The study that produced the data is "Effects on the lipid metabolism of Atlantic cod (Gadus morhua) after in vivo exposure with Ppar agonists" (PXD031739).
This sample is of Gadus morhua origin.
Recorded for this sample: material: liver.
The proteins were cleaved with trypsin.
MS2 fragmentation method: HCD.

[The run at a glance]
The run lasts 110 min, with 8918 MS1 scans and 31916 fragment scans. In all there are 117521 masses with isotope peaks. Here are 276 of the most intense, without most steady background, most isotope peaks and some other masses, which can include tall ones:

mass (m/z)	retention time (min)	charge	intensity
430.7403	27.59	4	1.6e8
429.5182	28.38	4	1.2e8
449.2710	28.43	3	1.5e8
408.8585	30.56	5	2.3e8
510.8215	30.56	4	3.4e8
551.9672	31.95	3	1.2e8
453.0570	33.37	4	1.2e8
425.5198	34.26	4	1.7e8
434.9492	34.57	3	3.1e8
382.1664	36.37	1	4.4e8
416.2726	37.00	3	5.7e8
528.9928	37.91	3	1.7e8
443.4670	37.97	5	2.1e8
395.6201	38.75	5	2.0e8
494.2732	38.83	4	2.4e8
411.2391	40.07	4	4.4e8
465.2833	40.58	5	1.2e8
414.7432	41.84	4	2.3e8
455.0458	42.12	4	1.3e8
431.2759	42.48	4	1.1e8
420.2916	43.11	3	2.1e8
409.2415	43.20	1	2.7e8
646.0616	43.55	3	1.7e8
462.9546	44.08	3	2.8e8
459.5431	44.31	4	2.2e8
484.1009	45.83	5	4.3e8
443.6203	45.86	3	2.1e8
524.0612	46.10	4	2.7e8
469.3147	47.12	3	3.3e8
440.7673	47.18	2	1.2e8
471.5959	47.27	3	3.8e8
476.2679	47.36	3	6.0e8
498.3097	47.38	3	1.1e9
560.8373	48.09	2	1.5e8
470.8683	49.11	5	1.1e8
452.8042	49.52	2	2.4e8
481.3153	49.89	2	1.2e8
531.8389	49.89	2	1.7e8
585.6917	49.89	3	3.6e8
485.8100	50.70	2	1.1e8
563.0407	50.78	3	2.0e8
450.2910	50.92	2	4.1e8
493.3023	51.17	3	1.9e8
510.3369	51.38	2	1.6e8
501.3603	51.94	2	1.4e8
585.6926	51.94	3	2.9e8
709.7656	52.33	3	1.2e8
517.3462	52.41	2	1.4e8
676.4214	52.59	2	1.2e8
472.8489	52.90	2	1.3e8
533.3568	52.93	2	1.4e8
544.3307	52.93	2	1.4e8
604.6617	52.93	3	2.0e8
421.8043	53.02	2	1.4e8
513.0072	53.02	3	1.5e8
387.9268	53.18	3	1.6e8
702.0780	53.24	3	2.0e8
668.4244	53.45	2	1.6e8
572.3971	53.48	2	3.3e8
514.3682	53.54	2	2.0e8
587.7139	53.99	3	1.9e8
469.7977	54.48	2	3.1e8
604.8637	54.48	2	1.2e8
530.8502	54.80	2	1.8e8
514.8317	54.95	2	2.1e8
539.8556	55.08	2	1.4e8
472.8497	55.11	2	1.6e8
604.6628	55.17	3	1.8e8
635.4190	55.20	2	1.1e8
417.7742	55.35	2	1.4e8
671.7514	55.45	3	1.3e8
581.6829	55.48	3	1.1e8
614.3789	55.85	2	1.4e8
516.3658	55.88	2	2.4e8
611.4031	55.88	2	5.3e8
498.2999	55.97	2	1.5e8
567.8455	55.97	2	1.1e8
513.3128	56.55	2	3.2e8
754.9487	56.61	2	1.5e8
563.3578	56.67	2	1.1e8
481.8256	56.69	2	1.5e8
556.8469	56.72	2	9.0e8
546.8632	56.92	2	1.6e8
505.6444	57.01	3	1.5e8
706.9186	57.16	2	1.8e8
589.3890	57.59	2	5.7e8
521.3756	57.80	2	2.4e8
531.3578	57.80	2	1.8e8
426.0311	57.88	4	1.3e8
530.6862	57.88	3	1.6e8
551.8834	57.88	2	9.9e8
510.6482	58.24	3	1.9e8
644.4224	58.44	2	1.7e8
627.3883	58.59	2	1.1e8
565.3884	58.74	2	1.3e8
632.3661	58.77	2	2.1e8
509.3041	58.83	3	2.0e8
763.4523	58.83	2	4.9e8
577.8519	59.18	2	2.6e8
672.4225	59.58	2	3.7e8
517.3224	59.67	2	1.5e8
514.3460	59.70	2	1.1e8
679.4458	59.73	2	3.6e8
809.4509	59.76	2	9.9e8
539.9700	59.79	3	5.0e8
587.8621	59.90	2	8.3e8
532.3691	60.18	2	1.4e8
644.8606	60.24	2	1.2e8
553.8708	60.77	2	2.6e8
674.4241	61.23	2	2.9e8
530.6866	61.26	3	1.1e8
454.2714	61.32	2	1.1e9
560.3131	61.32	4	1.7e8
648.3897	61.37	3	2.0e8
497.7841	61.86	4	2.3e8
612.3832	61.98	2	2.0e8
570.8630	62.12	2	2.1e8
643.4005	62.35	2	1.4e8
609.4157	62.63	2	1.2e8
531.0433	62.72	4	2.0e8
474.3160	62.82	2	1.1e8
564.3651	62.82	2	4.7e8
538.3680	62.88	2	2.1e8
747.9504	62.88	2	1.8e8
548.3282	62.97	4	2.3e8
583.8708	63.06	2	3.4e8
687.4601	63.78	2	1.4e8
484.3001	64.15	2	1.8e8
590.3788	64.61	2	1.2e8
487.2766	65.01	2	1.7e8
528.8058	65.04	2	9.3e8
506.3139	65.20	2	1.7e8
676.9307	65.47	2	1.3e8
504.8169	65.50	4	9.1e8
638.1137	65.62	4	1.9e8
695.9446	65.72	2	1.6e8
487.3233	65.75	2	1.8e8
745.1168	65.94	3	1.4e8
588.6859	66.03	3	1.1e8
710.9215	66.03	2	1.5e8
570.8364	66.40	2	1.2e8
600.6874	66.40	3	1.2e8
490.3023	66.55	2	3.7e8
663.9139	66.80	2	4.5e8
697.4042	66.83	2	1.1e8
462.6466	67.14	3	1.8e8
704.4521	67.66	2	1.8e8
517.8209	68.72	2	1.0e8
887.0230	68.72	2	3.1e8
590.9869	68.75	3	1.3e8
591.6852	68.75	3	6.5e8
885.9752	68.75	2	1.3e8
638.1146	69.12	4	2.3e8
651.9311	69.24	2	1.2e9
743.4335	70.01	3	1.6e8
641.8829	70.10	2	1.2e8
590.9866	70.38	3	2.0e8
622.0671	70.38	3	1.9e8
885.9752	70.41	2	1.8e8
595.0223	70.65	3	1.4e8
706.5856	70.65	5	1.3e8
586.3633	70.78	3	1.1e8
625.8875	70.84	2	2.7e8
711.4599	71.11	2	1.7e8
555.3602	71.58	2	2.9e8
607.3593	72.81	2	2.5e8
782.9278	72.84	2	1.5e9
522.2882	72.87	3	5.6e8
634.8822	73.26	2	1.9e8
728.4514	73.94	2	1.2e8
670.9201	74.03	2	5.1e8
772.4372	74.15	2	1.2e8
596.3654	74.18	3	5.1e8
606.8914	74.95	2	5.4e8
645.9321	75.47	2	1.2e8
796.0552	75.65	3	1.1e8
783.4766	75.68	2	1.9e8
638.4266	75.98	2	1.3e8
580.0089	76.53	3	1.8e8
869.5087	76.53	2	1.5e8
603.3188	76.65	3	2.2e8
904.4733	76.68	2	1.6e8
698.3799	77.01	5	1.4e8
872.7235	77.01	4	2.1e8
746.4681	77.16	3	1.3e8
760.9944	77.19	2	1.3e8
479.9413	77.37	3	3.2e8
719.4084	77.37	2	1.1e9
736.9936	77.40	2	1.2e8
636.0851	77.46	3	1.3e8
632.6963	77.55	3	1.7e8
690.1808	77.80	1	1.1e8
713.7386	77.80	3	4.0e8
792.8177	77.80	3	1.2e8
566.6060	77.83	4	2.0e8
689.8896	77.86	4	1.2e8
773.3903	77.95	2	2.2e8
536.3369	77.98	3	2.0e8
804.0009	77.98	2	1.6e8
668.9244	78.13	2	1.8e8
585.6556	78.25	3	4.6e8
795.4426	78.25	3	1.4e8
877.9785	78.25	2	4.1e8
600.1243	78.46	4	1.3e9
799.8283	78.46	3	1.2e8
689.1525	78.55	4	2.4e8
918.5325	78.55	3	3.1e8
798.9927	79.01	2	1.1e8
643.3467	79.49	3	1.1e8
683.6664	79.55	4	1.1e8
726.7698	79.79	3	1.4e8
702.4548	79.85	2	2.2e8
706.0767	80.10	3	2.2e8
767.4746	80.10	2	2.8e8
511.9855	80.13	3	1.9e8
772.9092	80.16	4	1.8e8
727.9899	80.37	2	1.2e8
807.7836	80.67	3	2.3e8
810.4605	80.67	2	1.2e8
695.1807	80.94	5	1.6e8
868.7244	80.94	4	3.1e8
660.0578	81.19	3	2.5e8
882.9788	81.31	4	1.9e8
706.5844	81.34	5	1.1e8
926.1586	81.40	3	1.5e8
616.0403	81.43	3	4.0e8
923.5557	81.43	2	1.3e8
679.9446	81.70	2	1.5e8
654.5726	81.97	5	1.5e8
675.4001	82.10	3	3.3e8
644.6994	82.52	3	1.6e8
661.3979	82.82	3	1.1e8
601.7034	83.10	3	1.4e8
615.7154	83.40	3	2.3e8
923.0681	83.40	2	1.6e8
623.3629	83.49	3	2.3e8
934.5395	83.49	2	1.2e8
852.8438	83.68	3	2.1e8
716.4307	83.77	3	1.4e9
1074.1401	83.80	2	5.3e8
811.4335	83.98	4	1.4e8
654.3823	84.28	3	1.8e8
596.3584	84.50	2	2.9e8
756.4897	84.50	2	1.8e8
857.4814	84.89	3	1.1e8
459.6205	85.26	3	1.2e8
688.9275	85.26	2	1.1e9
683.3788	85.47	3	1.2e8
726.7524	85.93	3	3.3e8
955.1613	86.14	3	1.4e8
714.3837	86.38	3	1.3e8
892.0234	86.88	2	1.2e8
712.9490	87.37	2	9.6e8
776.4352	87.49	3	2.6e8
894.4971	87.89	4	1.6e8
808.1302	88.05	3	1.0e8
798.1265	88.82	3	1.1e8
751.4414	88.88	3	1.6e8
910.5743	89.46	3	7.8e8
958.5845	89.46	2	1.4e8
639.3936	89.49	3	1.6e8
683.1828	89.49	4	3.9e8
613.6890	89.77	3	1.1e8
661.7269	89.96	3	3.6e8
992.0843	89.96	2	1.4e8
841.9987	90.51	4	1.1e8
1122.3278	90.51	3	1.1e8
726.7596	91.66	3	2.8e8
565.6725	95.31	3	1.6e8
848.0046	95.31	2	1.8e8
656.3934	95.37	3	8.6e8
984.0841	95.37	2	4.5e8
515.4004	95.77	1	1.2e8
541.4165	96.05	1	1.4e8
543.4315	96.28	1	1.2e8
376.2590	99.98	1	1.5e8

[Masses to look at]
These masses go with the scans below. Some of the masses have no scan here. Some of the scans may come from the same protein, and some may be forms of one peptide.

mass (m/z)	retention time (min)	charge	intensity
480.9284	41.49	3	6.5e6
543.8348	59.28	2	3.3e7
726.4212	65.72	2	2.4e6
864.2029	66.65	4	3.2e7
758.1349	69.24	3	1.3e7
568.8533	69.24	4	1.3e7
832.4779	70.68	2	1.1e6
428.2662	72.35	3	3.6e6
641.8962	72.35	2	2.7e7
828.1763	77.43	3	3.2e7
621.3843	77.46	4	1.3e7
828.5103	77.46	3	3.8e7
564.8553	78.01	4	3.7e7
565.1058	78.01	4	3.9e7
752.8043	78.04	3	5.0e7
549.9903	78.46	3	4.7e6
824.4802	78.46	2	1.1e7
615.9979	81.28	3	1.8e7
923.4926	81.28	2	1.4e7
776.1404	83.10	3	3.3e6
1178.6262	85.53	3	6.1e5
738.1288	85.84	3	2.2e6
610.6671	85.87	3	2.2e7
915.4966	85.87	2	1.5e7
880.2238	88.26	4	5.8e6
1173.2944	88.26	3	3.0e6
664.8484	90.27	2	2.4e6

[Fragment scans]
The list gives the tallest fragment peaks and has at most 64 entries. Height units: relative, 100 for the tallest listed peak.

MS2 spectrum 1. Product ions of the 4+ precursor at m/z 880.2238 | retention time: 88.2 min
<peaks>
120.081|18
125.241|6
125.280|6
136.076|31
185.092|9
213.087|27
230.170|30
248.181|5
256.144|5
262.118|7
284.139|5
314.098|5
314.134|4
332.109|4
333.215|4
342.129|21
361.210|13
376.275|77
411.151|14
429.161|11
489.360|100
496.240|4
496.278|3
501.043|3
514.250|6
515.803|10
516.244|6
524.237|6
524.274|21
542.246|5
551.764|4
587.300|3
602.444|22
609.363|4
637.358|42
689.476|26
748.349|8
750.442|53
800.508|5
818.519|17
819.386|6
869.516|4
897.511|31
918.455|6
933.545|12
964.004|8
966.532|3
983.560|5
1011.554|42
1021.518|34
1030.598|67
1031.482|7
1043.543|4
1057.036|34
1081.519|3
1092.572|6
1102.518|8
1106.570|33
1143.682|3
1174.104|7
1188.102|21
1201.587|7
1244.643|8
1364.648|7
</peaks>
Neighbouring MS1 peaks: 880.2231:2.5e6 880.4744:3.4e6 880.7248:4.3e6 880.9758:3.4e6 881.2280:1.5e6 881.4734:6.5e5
Interpretation: (tmt)-MYLLFNPWC(cam)K(tmt)DDAVYLPDESLLK(tmt)
Assignment confidence: almost certain
Source protein: protein-glutamine gamma-glutamyltransferase (V9I305)
Identified fragments:
y1	376.275
y2	489.360
y3	602.444
y4	689.476
y5	818.519
y6	933.545
y7	1030.598
y7++	515.803
y8	1143.682
b1	361.210
b2	524.274
b3	637.358
b4	750.442
b5	897.511
b6	1011.554
b11++	964.004
b12++	1021.518
b13++	1057.036
b14++	1106.570
b15++	1188.102
b16++	1244.643
y5-H2O	800.508
a1	333.215
a2	496.278
a3	609.363
a5	869.516
a6	983.560
int PD-CO	185.092
int PD	213.087
int PW-CO	256.144
int FN	262.118
int PW	284.139
int DES-H2O	314.098
int DES	332.109
int PDE	342.129
int PDES	429.161
int PDESL	542.246
int C(cam)K(tmt)DD	748.349
int PWC(cam)K(tmt)DD	1031.482
immonium F	120.081
immonium Y	136.076
cleaved tag	230.170

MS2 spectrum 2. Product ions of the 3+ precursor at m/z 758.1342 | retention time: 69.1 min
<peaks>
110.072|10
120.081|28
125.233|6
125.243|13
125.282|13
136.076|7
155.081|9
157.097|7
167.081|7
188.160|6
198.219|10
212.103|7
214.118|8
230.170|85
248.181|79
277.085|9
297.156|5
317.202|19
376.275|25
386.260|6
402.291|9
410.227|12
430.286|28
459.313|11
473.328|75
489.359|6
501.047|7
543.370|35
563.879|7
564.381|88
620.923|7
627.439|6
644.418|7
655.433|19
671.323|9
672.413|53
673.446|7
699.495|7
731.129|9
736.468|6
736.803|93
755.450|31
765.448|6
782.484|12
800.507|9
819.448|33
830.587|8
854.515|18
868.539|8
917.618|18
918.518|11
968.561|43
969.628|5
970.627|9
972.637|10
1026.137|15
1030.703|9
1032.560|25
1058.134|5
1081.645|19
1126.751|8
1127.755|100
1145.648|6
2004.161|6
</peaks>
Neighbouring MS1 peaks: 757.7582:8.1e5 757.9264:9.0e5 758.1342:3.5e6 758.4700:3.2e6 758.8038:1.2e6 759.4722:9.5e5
Interpretation: (tmt)-SILEM(ox)VNIPLSK(tmt)PK(tmt)
Assignment confidence: almost certain
Source protein: protein-glutamine gamma-glutamyltransferase (V9I305)
Identified fragments:
y1	376.275
y2	473.328
y3	830.587
y4	917.618
y4++	459.313
y5	1030.703
y6	1127.755
y6++	564.381
y7++	620.923
b1	317.202
b2	430.286
b3	543.370
b4	672.413
b5	819.448
b6	918.518
b7	1032.560
b8	1145.648
b5-CH4SO	755.450
b6-CH4SO	854.515
b7-CH4SO	968.561
b8-CH4SO	1081.645
a2	402.291
a4	644.418
parent-CH4SO+++	736.803
int VN	214.118
int EM(ox)	277.085
int PLSK(tmt)	655.433
cleaved tag	230.170

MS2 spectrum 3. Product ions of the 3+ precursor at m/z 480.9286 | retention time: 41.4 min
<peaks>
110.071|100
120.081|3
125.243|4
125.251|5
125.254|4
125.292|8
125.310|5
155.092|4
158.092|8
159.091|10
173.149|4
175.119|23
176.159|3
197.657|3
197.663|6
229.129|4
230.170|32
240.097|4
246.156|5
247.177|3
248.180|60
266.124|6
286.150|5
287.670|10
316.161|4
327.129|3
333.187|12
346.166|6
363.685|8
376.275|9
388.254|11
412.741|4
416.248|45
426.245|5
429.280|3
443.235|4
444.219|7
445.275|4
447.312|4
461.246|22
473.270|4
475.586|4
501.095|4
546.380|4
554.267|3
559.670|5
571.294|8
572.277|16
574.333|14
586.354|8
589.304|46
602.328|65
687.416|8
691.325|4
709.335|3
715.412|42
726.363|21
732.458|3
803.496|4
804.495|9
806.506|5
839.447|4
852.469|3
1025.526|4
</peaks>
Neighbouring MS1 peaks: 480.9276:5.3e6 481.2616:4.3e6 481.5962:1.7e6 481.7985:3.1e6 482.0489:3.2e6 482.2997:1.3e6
Interpretation: (tmt)-WWLHQQSAR
Assignment confidence: almost certain
Source protein: protein-glutamine gamma-glutamyltransferase (V9I305)
Identified fragments:
y1	175.119
y2	246.156
y3	333.187
y4	461.246
y5	589.304
y6	726.363
y6++	363.685
y7	839.447
y8	1025.526
b1	416.248
b2	602.328
b3	715.412
b4	852.469
y1-NH3	158.092
y2-NH3	229.129
y3-NH3	316.161
y4-H2O	443.235
y4-NH3	444.219
y5-H2O	571.294
y5-NH3	572.277
y5-H2O++	286.150
y6-NH3	709.335
a1	388.254
a2	574.333
a3	687.416
int HQ	266.124
immonium H	110.071
immonium W	159.091
cleaved tag	230.170

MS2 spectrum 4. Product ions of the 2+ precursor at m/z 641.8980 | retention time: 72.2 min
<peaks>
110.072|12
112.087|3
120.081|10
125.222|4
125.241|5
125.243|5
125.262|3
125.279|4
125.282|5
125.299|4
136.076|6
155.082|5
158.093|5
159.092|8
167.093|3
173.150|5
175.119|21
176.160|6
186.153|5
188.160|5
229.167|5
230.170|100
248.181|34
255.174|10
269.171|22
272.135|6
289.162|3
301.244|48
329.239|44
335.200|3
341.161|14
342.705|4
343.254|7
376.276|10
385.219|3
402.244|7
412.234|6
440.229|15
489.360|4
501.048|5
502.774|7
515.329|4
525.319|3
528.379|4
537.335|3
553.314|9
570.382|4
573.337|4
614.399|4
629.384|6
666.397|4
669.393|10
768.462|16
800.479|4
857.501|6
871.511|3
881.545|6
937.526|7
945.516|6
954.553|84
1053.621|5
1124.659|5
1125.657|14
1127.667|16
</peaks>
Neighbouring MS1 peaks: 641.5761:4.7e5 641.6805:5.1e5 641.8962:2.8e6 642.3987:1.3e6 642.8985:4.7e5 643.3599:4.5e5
Interpretation: (tmt)-VPGWVILNR
Assignment confidence: almost certain
Source protein: protein-glutamine gamma-glutamyltransferase (V9I305)
Identified fragments:
y1	175.119
y2	289.162
y3	402.244
y4	515.329
y5	614.399
y6	800.479
y7	857.501
y8	954.553
b1	329.239
b4	669.393
b5	768.462
b6	881.545
y1-NH3	158.093
y2-NH3	272.135
y3-NH3	385.219
y8-NH3	937.526
a1	301.244
int PG	155.082
int PGW	341.161
int PGWV	440.229
int PGWVI	553.314
int PGWVIL	666.397
immonium R-NH3	112.087
immonium W	159.092
cleaved tag	230.170

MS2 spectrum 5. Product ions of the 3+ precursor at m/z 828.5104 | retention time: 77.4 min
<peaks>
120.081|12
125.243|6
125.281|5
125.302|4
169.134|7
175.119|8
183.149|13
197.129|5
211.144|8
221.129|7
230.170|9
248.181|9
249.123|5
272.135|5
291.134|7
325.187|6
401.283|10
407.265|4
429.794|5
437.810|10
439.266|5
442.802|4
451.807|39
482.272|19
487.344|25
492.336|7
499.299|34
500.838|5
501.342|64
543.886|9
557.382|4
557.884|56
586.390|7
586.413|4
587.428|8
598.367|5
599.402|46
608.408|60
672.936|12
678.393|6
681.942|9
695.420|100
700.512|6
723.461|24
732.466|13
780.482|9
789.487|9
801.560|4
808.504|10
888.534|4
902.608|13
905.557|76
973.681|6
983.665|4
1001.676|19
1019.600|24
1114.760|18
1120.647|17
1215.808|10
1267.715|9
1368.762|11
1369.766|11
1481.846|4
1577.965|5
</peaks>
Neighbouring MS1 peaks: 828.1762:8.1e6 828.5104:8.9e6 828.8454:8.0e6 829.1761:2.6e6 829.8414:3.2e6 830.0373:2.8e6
Interpretation: (tmt)-K(tmt)ITTVITFTNPLPVPLNR at M+1
Assignment confidence: almost certain
Source protein: protein-glutamine gamma-glutamyltransferase (V9I305)
Identified fragments:
y1	175.119
y4	499.299
y5	598.367
y6	695.420
y7	808.504
y8	905.557
y9	1019.600
y10	1120.647
y11	1267.715
y12	1368.762
y13	1481.846
b1	587.428
b2	700.512
b3	801.560
b3++	401.283
b4	902.608
b4++	451.807
b5	1001.676
b5++	501.342
b6	1114.760
b6++	557.884
b7	1215.808
b7++	608.408
b8++	681.942
b9++	732.466
b10	1577.965
b10++	789.487
y2-NH3	272.135
y4-NH3	482.272
y6-NH3	678.393
y8-NH3	888.534
b4-H2O++	442.802
b5-H2O	983.665
b5-H2O++	492.336
b7-H2O++	599.402
b8-H2O++	672.936
b9-H2O++	723.461
b10-H2O++	780.482
a5	973.681
int PV-CO	169.134
int PL-CO	183.149
int PV	197.129
int PL	211.144
int TF-CO	221.129
int TF	249.123
int NPL	325.187
int PLPV	407.265
immonium F	120.081
cleaved tag	230.170
y12 isotope	1369.766

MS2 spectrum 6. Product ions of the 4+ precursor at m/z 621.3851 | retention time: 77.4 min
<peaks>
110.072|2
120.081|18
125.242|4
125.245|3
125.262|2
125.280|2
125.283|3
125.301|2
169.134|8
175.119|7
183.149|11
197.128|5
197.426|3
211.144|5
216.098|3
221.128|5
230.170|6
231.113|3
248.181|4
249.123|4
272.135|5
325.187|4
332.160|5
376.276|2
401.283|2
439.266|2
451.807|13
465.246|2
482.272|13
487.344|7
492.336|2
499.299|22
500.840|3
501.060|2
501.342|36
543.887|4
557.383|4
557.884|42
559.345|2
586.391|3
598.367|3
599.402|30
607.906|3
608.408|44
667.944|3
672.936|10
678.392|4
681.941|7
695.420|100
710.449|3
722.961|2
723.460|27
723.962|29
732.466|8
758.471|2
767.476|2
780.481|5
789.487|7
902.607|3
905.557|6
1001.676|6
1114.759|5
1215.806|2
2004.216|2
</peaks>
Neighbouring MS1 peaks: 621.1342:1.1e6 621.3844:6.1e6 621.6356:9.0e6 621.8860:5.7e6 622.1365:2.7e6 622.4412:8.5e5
Interpretation: (tmt)-K(tmt)ITTVITFTNPLPVPLNR
Assignment confidence: almost certain
Source protein: protein-glutamine gamma-glutamyltransferase (V9I305)
Identified fragments:
y1	175.119
y4	499.299
y5	598.367
y6	695.420
y8	905.557
b3++	401.283
b4	902.607
b4++	451.807
b5	1001.676
b5++	501.342
b6	1114.759
b6++	557.884
b7	1215.806
b7++	608.408
b8++	681.941
b9++	732.466
b10++	789.487
y2-NH3	272.135
y4-NH3	482.272
y6-NH3	678.392
b5-H2O++	492.336
b7-H2O++	599.402
b8-H2O++	672.936
b9-H2O++	723.460
b10-H2O++	780.481
int PV-CO	169.134
int PL-CO	183.149
int PV	197.128
int PL	211.144
int TN	216.098
int TF-CO	221.128
int TF-H2O	231.113
int TF	249.123
int NPL	325.187
immonium F	120.081
cleaved tag	230.170
b9-H2O++ isotope	723.962

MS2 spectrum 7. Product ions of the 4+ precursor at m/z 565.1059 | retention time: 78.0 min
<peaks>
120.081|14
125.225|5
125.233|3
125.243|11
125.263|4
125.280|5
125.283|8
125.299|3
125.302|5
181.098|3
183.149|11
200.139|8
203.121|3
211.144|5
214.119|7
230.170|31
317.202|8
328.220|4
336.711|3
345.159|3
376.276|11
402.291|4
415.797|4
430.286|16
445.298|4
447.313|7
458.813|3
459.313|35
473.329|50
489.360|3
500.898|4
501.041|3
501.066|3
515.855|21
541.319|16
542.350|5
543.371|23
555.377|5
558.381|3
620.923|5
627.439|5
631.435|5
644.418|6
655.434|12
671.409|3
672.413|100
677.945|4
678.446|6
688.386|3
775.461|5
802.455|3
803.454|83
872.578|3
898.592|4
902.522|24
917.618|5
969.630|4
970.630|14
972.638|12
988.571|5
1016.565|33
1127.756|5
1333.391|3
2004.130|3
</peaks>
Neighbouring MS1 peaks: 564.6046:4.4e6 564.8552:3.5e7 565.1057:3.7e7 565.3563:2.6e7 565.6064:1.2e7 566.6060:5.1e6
Interpretation: (tmt)-SILEMVNIPLSK(tmt)PK(tmt) at M+1
Assignment confidence: almost certain
Source protein: protein-glutamine gamma-glutamyltransferase (V9I305)
Identified fragments:
y1	376.276
y2	473.329
y3++	415.797
y4	917.618
y4++	459.313
y5++	515.855
y6	1127.756
y7++	620.923
y8++	677.945
b1	317.202
b2	430.286
b3	543.371
b4	672.413
b5	803.454
b6	902.522
b7	1016.565
y6-H2O++	555.377
a2	402.291
a4	644.418
a5	775.461
a7	988.571
int IP-CO	183.149
int IP	211.144
int VN	214.119
int MVN	345.159
int SK(tmt)	445.298
int SK(tmt)P	542.350
int LSK(tmt)	558.381
int PLSK(tmt)	655.434
cleaved tag	230.170
y8++ isotope	678.446

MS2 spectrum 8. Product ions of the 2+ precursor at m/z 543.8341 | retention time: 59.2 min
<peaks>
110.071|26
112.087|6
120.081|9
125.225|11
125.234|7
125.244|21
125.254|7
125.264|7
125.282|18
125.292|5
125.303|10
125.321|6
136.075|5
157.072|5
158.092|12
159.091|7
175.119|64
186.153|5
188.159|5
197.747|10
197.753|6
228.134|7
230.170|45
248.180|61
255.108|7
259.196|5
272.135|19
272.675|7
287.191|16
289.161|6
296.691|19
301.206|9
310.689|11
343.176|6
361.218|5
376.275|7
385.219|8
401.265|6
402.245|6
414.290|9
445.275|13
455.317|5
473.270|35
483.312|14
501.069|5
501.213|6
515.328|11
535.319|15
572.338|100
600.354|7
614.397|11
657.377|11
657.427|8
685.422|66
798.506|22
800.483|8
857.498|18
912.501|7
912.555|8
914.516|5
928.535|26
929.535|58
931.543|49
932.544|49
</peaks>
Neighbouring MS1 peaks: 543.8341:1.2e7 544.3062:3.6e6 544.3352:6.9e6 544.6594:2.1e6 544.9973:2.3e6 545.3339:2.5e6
Against scan 4, this peptide measures about 196.13 Da lighter. Recurring here: scan 4's y1, y2, y3, y4, y5 and y6. Shifted by that mass: scan 4's b4 to 473.270 (b2 here), b5 to 572.338 (b3 here), b6 to 685.422 (b4 here).
Interpretation: (tmt)-GWVILNR
Assignment confidence: almost certain
Source protein: protein-glutamine gamma-glutamyltransferase (V9I305)
Identified fragments:
y1	175.119
y2	289.161
y3	402.245
y4	515.328
y5	614.397
y6	800.483
b1	287.191
b2	473.270
b3	572.338
b4	685.422
b5	798.506
b6	912.555
y1-NH3	158.092
y2-NH3	272.135
y3-NH3	385.219
a1	259.196
a2	445.275
a4	657.427
parent-NH3++	535.319
int LN	228.134
immonium R-NH3	112.087
immonium W	159.091
cleaved tag	230.170

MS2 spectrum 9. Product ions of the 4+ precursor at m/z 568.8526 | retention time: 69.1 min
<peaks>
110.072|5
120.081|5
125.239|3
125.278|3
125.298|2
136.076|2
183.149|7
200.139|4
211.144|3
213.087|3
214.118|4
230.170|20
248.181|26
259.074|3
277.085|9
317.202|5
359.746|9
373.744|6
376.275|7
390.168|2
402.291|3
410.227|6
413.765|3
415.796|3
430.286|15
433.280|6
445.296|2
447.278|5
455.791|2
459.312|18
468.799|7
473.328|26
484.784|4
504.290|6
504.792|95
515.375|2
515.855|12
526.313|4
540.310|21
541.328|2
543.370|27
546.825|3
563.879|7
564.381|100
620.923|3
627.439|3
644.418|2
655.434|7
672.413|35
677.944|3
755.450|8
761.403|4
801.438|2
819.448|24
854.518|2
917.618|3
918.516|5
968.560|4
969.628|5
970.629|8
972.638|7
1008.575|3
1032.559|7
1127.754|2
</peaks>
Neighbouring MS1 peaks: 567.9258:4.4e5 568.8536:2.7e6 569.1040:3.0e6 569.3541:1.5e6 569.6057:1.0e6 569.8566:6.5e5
Same neutral mass as scan 2, in a different charge state and at about the same time. The peaks in common include scan 2's b7, y1, y2, y4, y4++, y6, y6++ and y7++.
Interpretation: (tmt)-SILEM(ox)VNIPLSK(tmt)PK(tmt)
Assignment confidence: almost certain
Source protein: protein-glutamine gamma-glutamyltransferase (V9I305)
Identified fragments:
y1	376.275
y2	473.328
y3++	415.796
y4	917.618
y4++	459.312
y5++	515.855
y6	1127.754
y6++	564.381
y7++	620.923
y8++	677.944
b1	317.202
b2	430.286
b3	543.370
b4	672.413
b5	819.448
b6	918.516
b7	1032.559
b5-CH4SO	755.450
b5-H2O	801.438
b6-CH4SO	854.518
b7-CH4SO	968.560
a2	402.291
a3	515.375
a4	644.418
int IP-CO	183.149
int IP	211.144
int VN	214.118
int EM(ox)-H2O	259.074
int EM(ox)	277.085
int LEM(ox)	390.168
int SK(tmt)	445.296
int PLSK(tmt)	655.434
cleaved tag	230.170

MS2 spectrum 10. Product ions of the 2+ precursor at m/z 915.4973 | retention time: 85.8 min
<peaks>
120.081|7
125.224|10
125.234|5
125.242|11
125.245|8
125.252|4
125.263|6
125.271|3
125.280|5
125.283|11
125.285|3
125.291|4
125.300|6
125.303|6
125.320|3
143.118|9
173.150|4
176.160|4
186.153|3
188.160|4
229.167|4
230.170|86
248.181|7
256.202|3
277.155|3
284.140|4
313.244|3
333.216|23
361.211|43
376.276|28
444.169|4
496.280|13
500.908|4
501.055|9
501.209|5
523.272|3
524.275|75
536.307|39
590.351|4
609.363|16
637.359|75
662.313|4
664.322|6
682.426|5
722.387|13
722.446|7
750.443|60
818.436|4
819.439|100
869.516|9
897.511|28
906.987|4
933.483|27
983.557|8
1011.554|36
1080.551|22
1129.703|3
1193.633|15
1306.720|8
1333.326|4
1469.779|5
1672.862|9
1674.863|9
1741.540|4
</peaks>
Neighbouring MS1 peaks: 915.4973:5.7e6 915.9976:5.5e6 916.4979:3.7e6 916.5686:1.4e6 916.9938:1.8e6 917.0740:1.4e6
Relative to scan 1, the neutral mass is about 1687.89 Da lighter. Shared peaks include that scan's b1, b2, b3, b4, b5, b6 and y1.
Interpretation: (tmt)-MYLLFNPWC(cam)K(tmt)
Assignment confidence: almost certain
Source protein: protein-glutamine gamma-glutamyltransferase (V9I305)
Identified fragments:
y1	376.276
y2	536.307
y3	722.387
y4	819.439
y5	933.483
y6	1080.551
y7	1193.633
y8	1306.720
y9	1469.779
b1	361.211
b2	524.275
b3	637.359
b4	750.443
b5	897.511
b6	1011.554
a1	333.216
a2	496.280
a3	609.363
a4	722.446
a5	869.516
a6	983.557
parent-NH3++	906.987
int YL	277.155
int PW	284.140
int PWC(cam)	444.169
immonium F	120.081
cleaved tag	230.170

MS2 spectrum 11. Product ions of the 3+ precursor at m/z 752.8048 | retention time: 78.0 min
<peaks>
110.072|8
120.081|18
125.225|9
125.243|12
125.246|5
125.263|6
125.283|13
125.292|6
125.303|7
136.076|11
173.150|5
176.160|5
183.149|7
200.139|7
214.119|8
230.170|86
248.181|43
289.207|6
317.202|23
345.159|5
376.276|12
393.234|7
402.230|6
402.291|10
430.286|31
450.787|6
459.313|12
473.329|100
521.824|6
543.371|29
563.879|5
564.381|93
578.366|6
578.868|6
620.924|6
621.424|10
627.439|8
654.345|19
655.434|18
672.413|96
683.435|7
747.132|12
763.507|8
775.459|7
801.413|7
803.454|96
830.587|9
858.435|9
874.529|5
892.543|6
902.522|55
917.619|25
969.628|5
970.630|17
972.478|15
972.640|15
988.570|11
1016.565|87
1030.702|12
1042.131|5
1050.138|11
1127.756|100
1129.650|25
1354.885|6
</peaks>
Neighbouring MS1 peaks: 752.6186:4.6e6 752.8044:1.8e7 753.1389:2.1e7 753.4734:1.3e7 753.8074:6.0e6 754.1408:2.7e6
Compared with scan 2, the neutral mass is about 15.99 Da lighter. Recurring here: that scan's y2, y3, y4, y4++, y5, y6, y6++ and y7++. Moved by the same mass: that scan's b5 to 803.454, b6 to 902.522, b7 to 1016.565, b8 to 1129.650.
Interpretation: (tmt)-SILEMVNIPLSK(tmt)PK(tmt)
Assignment confidence: almost certain
Source protein: protein-glutamine gamma-glutamyltransferase (V9I305)
Identified fragments:
y1	376.276
y2	473.329
y3	830.587
y4	917.619
y4++	459.313
y5	1030.702
y6	1127.756
y6++	564.381
y7++	620.924
y8	1354.885
b1	317.202
b2	430.286
b3	543.371
b4	672.413
b5	803.454
b6	902.522
b7	1016.565
b8	1129.650
b12++	892.543
a1	289.207
a2	402.291
a5	775.459
a6	874.529
a7	988.570
parent-NH3+++	747.132
int VN	214.119
int MVN	345.159
int PLSK(tmt)	655.434
cleaved tag	230.170
y7++ isotope	621.424

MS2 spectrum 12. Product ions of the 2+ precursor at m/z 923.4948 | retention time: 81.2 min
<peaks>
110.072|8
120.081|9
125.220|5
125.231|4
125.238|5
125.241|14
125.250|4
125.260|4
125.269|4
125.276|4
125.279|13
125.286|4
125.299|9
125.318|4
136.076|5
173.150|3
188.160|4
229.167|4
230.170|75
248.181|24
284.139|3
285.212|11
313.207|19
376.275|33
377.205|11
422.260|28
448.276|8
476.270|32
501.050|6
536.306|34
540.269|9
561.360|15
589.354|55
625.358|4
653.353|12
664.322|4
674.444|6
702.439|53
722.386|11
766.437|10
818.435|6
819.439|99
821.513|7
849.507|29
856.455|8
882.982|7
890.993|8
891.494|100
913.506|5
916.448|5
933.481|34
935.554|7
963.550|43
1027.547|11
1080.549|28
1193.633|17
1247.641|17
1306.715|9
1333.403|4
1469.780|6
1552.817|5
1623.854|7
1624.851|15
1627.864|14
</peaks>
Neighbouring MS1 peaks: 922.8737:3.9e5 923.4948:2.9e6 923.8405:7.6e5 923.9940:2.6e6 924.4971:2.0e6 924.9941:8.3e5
Compared with scan 10, the neutral mass is about 16.00 Da heavier. Recurring here: that scan's y2, y3, y4, y5, y6, y7, y8 and y9. Moved by the same mass: that scan's b1 to 377.205, b2 to 540.269, b3 to 653.353, b4 to 766.437, b5 to 913.506.
Interpretation: (tmt)-M(ox)YLLFNPWC(cam)K(tmt)
Assignment confidence: almost certain
Source protein: protein-glutamine gamma-glutamyltransferase (V9I305)
Identified fragments:
y1	376.275
y2	536.306
y3	722.386
y4	819.439
y5	933.481
y6	1080.549
y7	1193.633
y8	1306.715
y9	1469.780
b1	377.205
b2	540.269
b3	653.353
b4	766.437
b5	913.506
b6	1027.547
y5-NH3	916.448
b2-CH4SO	476.270
b3-CH4SO	589.354
b4-CH4SO	702.439
b5-CH4SO	849.507
b6-CH4SO	963.550
a3	625.358
parent-CH4SO++	891.494
immonium F	120.081
immonium Y	136.076
cleaved tag	230.170

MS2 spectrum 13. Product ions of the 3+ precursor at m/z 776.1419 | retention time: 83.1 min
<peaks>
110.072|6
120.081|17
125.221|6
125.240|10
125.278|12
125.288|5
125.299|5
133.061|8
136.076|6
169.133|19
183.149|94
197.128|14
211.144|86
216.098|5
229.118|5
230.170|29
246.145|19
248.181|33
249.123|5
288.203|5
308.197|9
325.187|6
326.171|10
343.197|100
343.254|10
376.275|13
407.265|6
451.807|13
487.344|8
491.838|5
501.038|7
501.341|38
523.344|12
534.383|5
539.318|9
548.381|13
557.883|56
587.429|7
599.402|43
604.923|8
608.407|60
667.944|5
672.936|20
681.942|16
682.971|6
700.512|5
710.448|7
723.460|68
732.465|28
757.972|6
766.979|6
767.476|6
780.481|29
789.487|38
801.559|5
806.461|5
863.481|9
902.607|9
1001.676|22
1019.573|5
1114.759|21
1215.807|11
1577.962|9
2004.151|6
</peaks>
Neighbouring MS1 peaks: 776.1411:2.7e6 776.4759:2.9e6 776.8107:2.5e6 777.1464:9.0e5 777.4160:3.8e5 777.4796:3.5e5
Against scan 6, this peptide measures about 156.11 Da lighter. Recurring here: that scan's b5++, b6, b6++, b7, b7++, b8++, b9++ and b10++. Moved by the same mass: that scan's y4 to 343.197 (y3 here), y6 to 539.318 (y5 here).
Interpretation: (tmt)-K(tmt)ITTVITFTNPLPVPLN
Assignment confidence: almost certain
Source protein: protein-glutamine gamma-glutamyltransferase (V9I305)
Identified fragments:
y1	133.061
y2	246.145
y3	343.197
y5	539.318
b1	587.429
b2	700.512
b3	801.559
b4	902.607
b4++	451.807
b5	1001.676
b5++	501.341
b6	1114.759
b6++	557.883
b7	1215.807
b7++	608.407
b8++	681.942
b9++	732.465
b10	1577.962
b10++	789.487
y2-NH3	229.118
y3-H2O	325.187
y3-NH3	326.171
b7-H2O++	599.402
b8-H2O++	672.936
b9-H2O++	723.460
b10-H2O++	780.481
int PV-CO	169.133
int PL-CO	183.149
int PV	197.128
int PL	211.144
int TN	216.098
int TF	249.123
int PLP	308.197
int PLPV	407.265
immonium F	120.081
cleaved tag	230.170

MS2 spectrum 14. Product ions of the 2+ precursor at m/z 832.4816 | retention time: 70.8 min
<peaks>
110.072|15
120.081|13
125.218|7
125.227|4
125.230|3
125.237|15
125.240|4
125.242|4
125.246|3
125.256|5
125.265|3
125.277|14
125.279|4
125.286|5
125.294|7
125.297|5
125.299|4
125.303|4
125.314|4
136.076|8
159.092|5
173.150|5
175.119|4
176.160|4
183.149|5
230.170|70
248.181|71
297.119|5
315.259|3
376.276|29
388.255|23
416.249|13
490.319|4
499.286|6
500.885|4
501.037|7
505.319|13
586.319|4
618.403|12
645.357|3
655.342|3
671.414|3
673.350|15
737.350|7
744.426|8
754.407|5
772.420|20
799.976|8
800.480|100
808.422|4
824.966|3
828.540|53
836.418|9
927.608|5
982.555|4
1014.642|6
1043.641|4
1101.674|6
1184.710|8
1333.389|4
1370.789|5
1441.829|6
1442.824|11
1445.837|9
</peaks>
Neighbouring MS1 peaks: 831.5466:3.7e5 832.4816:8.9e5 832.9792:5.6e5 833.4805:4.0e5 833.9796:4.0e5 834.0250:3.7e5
Interpretation: (tmt)-WM(ox)SSVPILEK(tmt)
Assignment confidence: almost certain
Source protein: protein-glutamine gamma-glutamyltransferase (V9I305)
Identified fragments:
y1	376.276
y2	505.319
y3	618.403
y5	828.540
y6	927.608
y7	1014.642
y8	1101.674
b1	416.249
b4	737.350
b5	836.418
y9-CH4SO	1184.710
b2-CH4SO	499.286
b3-CH4SO	586.319
b4-CH4SO	673.350
b5-CH4SO	772.420
b7-CH4SO	982.555
a1	388.255
a5	808.422
parent-CH4SO++	800.480
immonium W	159.092
cleaved tag	230.170

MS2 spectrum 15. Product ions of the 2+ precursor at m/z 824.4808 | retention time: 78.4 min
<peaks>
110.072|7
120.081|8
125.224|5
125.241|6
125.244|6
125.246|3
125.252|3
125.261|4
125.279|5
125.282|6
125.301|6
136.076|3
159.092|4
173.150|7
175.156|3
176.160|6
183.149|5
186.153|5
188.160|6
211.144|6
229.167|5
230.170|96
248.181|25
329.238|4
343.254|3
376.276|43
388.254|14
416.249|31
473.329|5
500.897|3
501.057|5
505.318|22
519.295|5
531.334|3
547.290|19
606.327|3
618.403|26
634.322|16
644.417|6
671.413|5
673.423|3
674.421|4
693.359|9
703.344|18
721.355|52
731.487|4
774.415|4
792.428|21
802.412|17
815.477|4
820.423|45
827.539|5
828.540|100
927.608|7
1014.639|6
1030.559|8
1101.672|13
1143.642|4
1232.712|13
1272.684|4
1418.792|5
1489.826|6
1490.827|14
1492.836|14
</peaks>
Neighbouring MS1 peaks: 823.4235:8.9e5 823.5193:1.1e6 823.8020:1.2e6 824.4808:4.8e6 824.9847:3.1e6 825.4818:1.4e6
Against scan 14, the neutral mass is about 16.00 Da lighter. Recurring here: that scan's b1, y1, y2, y3, y5, y6, y7 and y8. Shifted by that mass: that scan's b4 to 721.355, b5 to 820.423.
Interpretation: (tmt)-WMSSVPILEK(tmt)
Assignment confidence: almost certain
Source protein: protein-glutamine gamma-glutamyltransferase (V9I305)
Identified fragments:
y1	376.276
y2	505.318
y3	618.403
y4	731.487
y5	828.540
y6	927.608
y7	1014.639
y8	1101.672
y9	1232.712
b1	416.249
b2	547.290
b3	634.322
b4	721.355
b5	820.423
b7	1030.559
b8	1143.642
b9	1272.684
b4-H2O	703.344
b5-H2O	802.412
a1	388.254
a2	519.295
a3	606.327
a4	693.359
a5	792.428
parent-H2O++	815.477
int PI-CO	183.149
int PI	211.144
immonium W	159.092
cleaved tag	230.170

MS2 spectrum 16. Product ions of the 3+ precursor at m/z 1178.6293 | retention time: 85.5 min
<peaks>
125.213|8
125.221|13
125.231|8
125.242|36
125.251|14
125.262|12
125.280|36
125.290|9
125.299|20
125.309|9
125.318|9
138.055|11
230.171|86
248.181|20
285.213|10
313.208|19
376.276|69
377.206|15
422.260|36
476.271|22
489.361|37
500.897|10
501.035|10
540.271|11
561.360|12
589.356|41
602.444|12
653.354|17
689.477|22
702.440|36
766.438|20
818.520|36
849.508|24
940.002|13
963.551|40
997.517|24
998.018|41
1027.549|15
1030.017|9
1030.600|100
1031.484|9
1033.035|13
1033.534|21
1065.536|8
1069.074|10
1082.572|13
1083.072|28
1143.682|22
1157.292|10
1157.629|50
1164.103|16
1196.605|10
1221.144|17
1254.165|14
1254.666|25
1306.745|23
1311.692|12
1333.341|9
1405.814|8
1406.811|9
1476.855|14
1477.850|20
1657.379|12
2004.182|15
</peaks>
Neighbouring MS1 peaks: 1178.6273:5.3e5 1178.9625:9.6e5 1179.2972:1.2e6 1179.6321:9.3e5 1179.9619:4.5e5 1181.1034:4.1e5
Relative to scan 1, the neutral mass is about 16.00 Da heavier. The peaks in common include scan 1's y1, y2, y3, y4, y5, y7 and y8. Moved by the same mass: scan 1's b1 to 377.206, b2 to 540.271, b3 to 653.354, b4 to 766.438, b6 to 1027.549.
Interpretation: (tmt)-M(ox)YLLFNPWC(cam)K(tmt)DDAVYLPDESLLK(tmt)
Assignment confidence: almost certain
Source protein: protein-glutamine gamma-glutamyltransferase (V9I305)
Identified fragments:
y1	376.276
y2	489.361
y3	602.444
y4	689.477
y5	818.520
y7	1030.600
y8	1143.682
y9	1306.745
y10	1405.814
y11	1476.855
y17++	1254.165
b1	377.206
b2	540.271
b3	653.354
b4	766.438
b6	1027.549
b2-CH4SO	476.271
b3-CH4SO	589.356
b4-CH4SO	702.440
b5-CH4SO	849.508
b6-CH4SO	963.551
parent-CH4SO+++	1157.292
int PWC(cam)K(tmt)DD	1031.484
cleaved tag	230.171
y17++ isotope	1254.666
y10 isotope	1406.811
y11 isotope	1477.850

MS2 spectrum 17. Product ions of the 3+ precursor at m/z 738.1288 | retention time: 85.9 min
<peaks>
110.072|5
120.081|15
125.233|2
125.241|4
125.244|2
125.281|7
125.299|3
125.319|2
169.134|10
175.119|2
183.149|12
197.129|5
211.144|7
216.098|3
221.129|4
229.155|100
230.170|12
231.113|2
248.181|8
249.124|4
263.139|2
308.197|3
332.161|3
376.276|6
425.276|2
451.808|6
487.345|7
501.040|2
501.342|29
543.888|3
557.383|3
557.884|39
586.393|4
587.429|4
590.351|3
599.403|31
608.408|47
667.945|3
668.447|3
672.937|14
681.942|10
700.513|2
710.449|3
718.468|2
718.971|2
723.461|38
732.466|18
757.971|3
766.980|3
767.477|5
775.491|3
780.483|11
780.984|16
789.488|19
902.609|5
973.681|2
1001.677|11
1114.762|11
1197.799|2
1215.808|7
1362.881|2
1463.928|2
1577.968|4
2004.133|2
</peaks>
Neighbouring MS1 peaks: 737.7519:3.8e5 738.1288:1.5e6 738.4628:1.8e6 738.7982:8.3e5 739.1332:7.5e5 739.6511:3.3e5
Compared with scan 13, the neutral mass is about 114.04 Da lighter. Shared peaks include that scan's b6, b6++, b7, b7++, b8++, b9++, b10 and b10++. Shifted by that mass: scan 13's y3 to 229.155 (y2 here), y5 to 425.276 (y4 here).
Interpretation: (tmt)-K(tmt)ITTVITFTNPLPVPL
Assignment confidence: almost certain
Source protein: protein-glutamine gamma-glutamyltransferase (V9I305)
Identified fragments:
y2	229.155
y4	425.276
b1	587.429
b2	700.513
b4	902.609
b4++	451.808
b5	1001.677
b5++	501.342
b6	1114.762
b6++	557.884
b7	1215.808
b7++	608.408
b8	1362.881
b8++	681.942
b9	1463.928
b9++	732.466
b10	1577.968
b10++	789.488
y2-H2O	211.144
b7-H2O	1197.799
b7-H2O++	599.403
b8-H2O++	672.937
b9-H2O++	723.461
b10-H2O++	780.483
a5	973.681
int PV-CO	169.134
int PV	197.129
int TN	216.098
int TF-CO	221.129
int TF-H2O	231.113
int TF	249.124
int PLP	308.197
immonium F	120.081
cleaved tag	230.170
b10-H2O++ isotope	780.984

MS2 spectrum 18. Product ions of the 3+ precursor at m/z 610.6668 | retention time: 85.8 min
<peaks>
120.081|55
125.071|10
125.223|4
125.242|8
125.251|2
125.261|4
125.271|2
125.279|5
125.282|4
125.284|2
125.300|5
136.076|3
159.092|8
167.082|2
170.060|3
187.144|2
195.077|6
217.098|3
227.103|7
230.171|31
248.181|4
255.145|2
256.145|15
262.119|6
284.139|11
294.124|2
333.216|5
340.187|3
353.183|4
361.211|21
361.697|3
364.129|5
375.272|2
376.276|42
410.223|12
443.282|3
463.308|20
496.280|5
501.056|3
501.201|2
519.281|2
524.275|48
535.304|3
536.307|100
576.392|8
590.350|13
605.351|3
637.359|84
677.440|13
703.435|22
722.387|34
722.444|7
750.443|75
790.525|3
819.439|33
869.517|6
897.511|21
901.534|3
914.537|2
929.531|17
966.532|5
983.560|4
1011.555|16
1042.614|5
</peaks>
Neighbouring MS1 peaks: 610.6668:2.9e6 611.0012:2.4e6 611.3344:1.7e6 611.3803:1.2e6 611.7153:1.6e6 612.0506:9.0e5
Same neutral mass as scan 10, in a different charge state and at about the same time. Shared peaks include that scan's b3, b4, b5, b6, y1, y2, y3 and y4.
Interpretation: (tmt)-MYLLFNPWC(cam)K(tmt)
Assignment confidence: almost certain
Source protein: protein-glutamine gamma-glutamyltransferase (V9I305)
Identified fragments:
y1	376.276
y2	536.307
y3	722.387
y3++	361.697
y4	819.439
y4++	410.223
b1	361.211
b2	524.275
b3	637.359
b4	750.443
b5	897.511
b6	1011.555
y2-NH3	519.281
y3-NH3++	353.183
a1	333.216
a2	496.280
a4	722.444
a5	869.517
a6	983.560
int PW-CO	256.145
int FN	262.119
int PW	284.139
immonium F	120.081
immonium Y	136.076
immonium W	159.092
cleaved tag	230.171

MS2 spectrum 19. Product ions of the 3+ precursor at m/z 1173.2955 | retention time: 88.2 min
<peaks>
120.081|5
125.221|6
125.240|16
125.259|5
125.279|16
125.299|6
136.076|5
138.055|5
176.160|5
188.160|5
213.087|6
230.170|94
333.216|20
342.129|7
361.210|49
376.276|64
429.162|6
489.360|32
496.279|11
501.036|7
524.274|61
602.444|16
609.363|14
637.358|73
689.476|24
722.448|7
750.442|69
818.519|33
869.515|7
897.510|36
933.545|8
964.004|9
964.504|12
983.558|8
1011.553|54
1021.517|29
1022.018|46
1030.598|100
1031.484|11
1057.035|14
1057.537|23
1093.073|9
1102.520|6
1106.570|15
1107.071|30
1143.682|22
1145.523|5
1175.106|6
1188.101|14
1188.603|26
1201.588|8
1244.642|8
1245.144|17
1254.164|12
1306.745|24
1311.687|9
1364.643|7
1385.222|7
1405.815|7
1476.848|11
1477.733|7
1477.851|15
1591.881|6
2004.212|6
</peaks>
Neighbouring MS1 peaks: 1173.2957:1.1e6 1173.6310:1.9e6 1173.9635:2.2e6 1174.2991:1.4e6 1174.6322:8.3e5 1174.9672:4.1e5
The same neutral mass as scan 1, in a different charge state and at about the same time. Recurring here: that scan's y1, y2, y3, y4, y5, y6, y7 and y8.
Interpretation: (tmt)-MYLLFNPWC(cam)K(tmt)DDAVYLPDESLLK(tmt)
Assignment confidence: almost certain
Source protein: protein-glutamine gamma-glutamyltransferase (V9I305)
Identified fragments:
y1	376.276
y2	489.360
y3	602.444
y4	689.476
y5	818.519
y6	933.545
y7	1030.598
y8	1143.682
y9	1306.745
y10	1405.815
y11	1476.848
y12	1591.881
y17++	1254.164
b1	361.210
b2	524.274
b3	637.358
b4	750.442
b5	897.510
b6	1011.553
b11++	964.004
b12++	1021.517
b13++	1057.035
b14++	1106.570
b15++	1188.101
b16++	1244.642
a1	333.216
a2	496.279
a3	609.363
a4	722.448
a5	869.515
a6	983.558
int PD	213.087
int PDE	342.129
int PDES	429.162
int PWC(cam)K(tmt)DD	1031.484
immonium F	120.081
immonium Y	136.076
cleaved tag	230.170
b11++ isotope	964.504
b12++ isotope	1022.018
b13++ isotope	1057.537
b14++ isotope	1107.071
b15++ isotope	1188.603
b16++ isotope	1245.144
y11 isotope	1477.851

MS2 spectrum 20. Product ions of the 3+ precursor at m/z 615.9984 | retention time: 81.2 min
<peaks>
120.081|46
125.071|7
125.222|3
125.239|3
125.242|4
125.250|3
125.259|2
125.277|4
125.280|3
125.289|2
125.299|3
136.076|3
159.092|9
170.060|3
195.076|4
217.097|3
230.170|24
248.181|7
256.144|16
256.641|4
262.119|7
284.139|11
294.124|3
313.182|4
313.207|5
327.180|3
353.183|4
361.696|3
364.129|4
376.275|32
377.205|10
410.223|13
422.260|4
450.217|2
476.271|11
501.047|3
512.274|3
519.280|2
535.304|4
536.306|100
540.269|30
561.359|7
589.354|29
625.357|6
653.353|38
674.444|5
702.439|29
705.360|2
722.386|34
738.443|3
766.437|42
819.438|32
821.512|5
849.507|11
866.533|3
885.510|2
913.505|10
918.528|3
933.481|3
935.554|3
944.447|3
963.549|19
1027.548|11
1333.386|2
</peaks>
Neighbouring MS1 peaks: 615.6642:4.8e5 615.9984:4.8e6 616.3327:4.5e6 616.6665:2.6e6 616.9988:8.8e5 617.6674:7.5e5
The same neutral mass as scan 12, at another charge and at about the same time. Shared peaks include that scan's b4, b5, b6, y1, y2, y3, y4 and y5.
Interpretation: (tmt)-M(ox)YLLFNPWC(cam)K(tmt)
Assignment confidence: almost certain
Source protein: protein-glutamine gamma-glutamyltransferase (V9I305)
Identified fragments:
y1	376.275
y2	536.306
y3	722.386
y3++	361.696
y4	819.438
y4++	410.223
y5	933.481
b1	377.205
b2	540.269
b3	653.353
b4	766.437
b5	913.505
b6	1027.548
y2-NH3	519.280
y3-NH3	705.360
y3-NH3++	353.183
b2-CH4SO	476.271
b3-CH4SO	589.354
b4-CH4SO	702.439
b5-CH4SO	849.507
b6-CH4SO	963.549
a2	512.274
a3	625.357
a4	738.443
a5	885.510
int PW-CO	256.144
int FN	262.119
int PW	284.139
immonium F	120.081
immonium Y	136.076
immonium W	159.092
cleaved tag	230.170

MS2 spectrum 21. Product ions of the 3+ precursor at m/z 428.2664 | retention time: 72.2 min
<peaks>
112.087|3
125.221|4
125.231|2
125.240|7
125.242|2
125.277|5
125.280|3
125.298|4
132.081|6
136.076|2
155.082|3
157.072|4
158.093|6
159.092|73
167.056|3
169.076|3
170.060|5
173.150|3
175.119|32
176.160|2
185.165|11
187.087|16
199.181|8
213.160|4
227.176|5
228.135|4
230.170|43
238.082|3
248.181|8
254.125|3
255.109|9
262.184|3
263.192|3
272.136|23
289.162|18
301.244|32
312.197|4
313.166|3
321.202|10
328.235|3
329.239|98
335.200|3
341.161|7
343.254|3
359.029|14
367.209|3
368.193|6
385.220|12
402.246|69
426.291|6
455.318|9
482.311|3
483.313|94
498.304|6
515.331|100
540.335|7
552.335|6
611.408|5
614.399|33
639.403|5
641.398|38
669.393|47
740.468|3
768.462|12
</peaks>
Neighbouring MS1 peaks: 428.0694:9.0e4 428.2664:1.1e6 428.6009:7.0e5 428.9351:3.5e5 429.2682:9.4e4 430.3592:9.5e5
Same neutral mass as scan 4, in a different charge state and at about the same time. Shared peaks include scan 4's b1, b4, b5, y1, y2, y3, y4 and y5.
Interpretation: (tmt)-VPGWVILNR
Assignment confidence: almost certain
Source protein: protein-glutamine gamma-glutamyltransferase (V9I305)
Identified fragments:
y1	175.119
y2	289.162
y3	402.246
y4	515.331
y5	614.399
b1	329.239
b2	426.291
b3	483.313
b4	669.393
b5	768.462
y1-NH3	158.093
y2-NH3	272.136
y3-NH3	385.220
y4-NH3	498.304
a1	301.244
a3	455.318
a4	641.398
a5	740.468
int PG	155.082
int VI-CO	185.165
int IL-CO	199.181
int VI	213.160
int IL	227.176
int LN	228.135
int PGW	341.161
immonium R-NH3	112.087
immonium W	159.092
cleaved tag	230.170

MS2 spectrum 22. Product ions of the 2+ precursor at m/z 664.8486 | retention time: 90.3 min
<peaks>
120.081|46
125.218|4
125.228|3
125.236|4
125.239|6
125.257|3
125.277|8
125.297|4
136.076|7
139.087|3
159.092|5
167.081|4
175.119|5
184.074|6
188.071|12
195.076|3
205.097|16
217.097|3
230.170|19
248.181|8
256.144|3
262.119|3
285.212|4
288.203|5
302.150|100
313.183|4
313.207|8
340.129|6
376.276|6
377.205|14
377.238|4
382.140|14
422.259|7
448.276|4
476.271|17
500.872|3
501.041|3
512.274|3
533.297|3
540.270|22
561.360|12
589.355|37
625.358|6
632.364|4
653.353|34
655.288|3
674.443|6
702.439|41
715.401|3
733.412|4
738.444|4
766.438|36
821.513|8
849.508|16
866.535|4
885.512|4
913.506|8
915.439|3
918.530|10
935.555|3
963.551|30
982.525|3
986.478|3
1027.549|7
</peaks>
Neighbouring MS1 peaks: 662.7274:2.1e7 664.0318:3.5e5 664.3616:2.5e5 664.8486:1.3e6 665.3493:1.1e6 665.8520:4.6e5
Against scan 20, this peptide measures about 517.29 Da lighter. Shared peaks include that scan's b1, b2, b3, b4, b5 and b6. Shifted by that mass: scan 20's y3 to 205.097 (y1 here), y4 to 302.150 (y2 here).
Interpretation: (tmt)-M(ox)YLLFNPW
Assignment confidence: almost certain
Source protein: protein-glutamine gamma-glutamyltransferase (V9I305)
Identified fragments:
y1	205.097
y2	302.150
b1	377.205
b2	540.270
b3	653.353
b4	766.438
b5	913.506
b6	1027.549
b2-CH4SO	476.271
b3-CH4SO	589.355
b4-CH4SO	702.439
b5-CH4SO	849.508
b6-CH4SO	963.551
a2	512.274
a3	625.358
a4	738.444
a5	885.512
int FN	262.119
immonium F	120.081
immonium Y	136.076
immonium W	159.092
cleaved tag	230.170

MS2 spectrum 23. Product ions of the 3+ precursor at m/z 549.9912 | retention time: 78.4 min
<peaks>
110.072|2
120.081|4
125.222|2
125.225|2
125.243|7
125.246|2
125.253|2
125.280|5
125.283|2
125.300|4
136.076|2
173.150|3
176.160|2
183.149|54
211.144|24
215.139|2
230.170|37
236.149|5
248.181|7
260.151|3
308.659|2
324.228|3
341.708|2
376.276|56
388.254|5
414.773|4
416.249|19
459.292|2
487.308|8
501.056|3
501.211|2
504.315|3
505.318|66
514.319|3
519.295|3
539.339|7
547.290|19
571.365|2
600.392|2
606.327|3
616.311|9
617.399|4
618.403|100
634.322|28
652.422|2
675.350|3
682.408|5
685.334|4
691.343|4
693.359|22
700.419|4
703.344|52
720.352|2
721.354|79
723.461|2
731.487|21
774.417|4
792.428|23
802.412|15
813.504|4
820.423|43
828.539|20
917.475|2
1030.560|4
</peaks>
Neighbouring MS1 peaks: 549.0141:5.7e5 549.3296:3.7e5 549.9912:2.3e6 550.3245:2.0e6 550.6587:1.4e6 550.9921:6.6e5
Same neutral mass as scan 15, at another charge and at about the same time. Shared peaks include that scan's b4, b5, b7, y1, y2, y3, y4 and y5.
Interpretation: (tmt)-WMSSVPILEK(tmt)
Assignment confidence: almost certain
Source protein: protein-glutamine gamma-glutamyltransferase (V9I305)
Identified fragments:
y1	376.276
y2	505.318
y3	618.403
y4	731.487
y5	828.539
y5++	414.773
b1	416.249
b2	547.290
b3	634.322
b4	721.354
b5	820.423
b6	917.475
b7	1030.560
y2-H2O	487.308
y3-H2O	600.392
b3-H2O	616.311
b4-H2O	703.344
b5-H2O	802.412
a1	388.254
a2	519.295
a3	606.327
a4	693.359
a5	792.428
int PI-CO	183.149
int PI	211.144
int PIL	324.228
cleaved tag	230.170
Further peaks fit a co-eluting peptide: (tmt)-VANVSLLALYK(tmt) (3+), giving b3 514.319, y2 539.339, y3 652.422, b5 700.419, y4 723.461, b6 813.504

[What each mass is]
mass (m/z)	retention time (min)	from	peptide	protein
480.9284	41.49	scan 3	(tmt)-WWLHQQSAR	protein-glutamine gamma-glutamyltransferase (V9I305)
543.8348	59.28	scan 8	(tmt)-GWVILNR	protein-glutamine gamma-glutamyltransferase (V9I305)
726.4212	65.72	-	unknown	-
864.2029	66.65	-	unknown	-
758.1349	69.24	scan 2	(tmt)-SILEM(ox)VNIPLSK(tmt)PK(tmt)	protein-glutamine gamma-glutamyltransferase (V9I305)
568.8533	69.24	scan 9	(tmt)-SILEM(ox)VNIPLSK(tmt)PK(tmt)	protein-glutamine gamma-glutamyltransferase (V9I305)
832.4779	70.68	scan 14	(tmt)-WM(ox)SSVPILEK(tmt)	protein-glutamine gamma-glutamyltransferase (V9I305)
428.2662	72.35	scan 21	(tmt)-VPGWVILNR	protein-glutamine gamma-glutamyltransferase (V9I305)
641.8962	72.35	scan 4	(tmt)-VPGWVILNR	protein-glutamine gamma-glutamyltransferase (V9I305)
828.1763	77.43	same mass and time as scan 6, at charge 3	(tmt)-K(tmt)ITTVITFTNPLPVPLNR	protein-glutamine gamma-glutamyltransferase (V9I305)
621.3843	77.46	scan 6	(tmt)-K(tmt)ITTVITFTNPLPVPLNR	protein-glutamine gamma-glutamyltransferase (V9I305)
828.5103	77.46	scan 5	(tmt)-K(tmt)ITTVITFTNPLPVPLNR at M+1	protein-glutamine gamma-glutamyltransferase (V9I305)
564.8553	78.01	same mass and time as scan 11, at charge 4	(tmt)-SILEMVNIPLSK(tmt)PK(tmt)	protein-glutamine gamma-glutamyltransferase (V9I305)
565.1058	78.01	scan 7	(tmt)-SILEMVNIPLSK(tmt)PK(tmt) at M+1	protein-glutamine gamma-glutamyltransferase (V9I305)
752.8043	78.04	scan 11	(tmt)-SILEMVNIPLSK(tmt)PK(tmt)	protein-glutamine gamma-glutamyltransferase (V9I305)
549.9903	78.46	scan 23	(tmt)-WMSSVPILEK(tmt)	protein-glutamine gamma-glutamyltransferase (V9I305)
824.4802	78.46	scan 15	(tmt)-WMSSVPILEK(tmt)	protein-glutamine gamma-glutamyltransferase (V9I305)
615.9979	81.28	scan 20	(tmt)-M(ox)YLLFNPWC(cam)K(tmt)	protein-glutamine gamma-glutamyltransferase (V9I305)
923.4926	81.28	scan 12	(tmt)-M(ox)YLLFNPWC(cam)K(tmt)	protein-glutamine gamma-glutamyltransferase (V9I305)
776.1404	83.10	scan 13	(tmt)-K(tmt)ITTVITFTNPLPVPLN	protein-glutamine gamma-glutamyltransferase (V9I305)
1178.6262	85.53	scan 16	(tmt)-M(ox)YLLFNPWC(cam)K(tmt)DDAVYLPDESLLK(tmt)	protein-glutamine gamma-glutamyltransferase (V9I305)
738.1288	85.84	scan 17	(tmt)-K(tmt)ITTVITFTNPLPVPL	protein-glutamine gamma-glutamyltransferase (V9I305)
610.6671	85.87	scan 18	(tmt)-MYLLFNPWC(cam)K(tmt)	protein-glutamine gamma-glutamyltransferase (V9I305)
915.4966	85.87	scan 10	(tmt)-MYLLFNPWC(cam)K(tmt)	protein-glutamine gamma-glutamyltransferase (V9I305)
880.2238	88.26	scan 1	(tmt)-MYLLFNPWC(cam)K(tmt)DDAVYLPDESLLK(tmt)	protein-glutamine gamma-glutamyltransferase (V9I305)
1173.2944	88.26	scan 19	(tmt)-MYLLFNPWC(cam)K(tmt)DDAVYLPDESLLK(tmt)	protein-glutamine gamma-glutamyltransferase (V9I305)
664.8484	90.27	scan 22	(tmt)-M(ox)YLLFNPW	protein-glutamine gamma-glutamyltransferase (V9I305)

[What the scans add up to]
- Scans 1, 2, 3, 4, 5, 6, 7, 8, 9, 10, 11, 12, 13, 14, 15, 16, 17, 18, 19, 20, 21, 22 and 23: 11 peptides of protein-glutamine gamma-glutamyltransferase (V9I305). These scans cover residues 83-91, 130-152, 249-258, 574-587 and 592-618 of its 698 residues.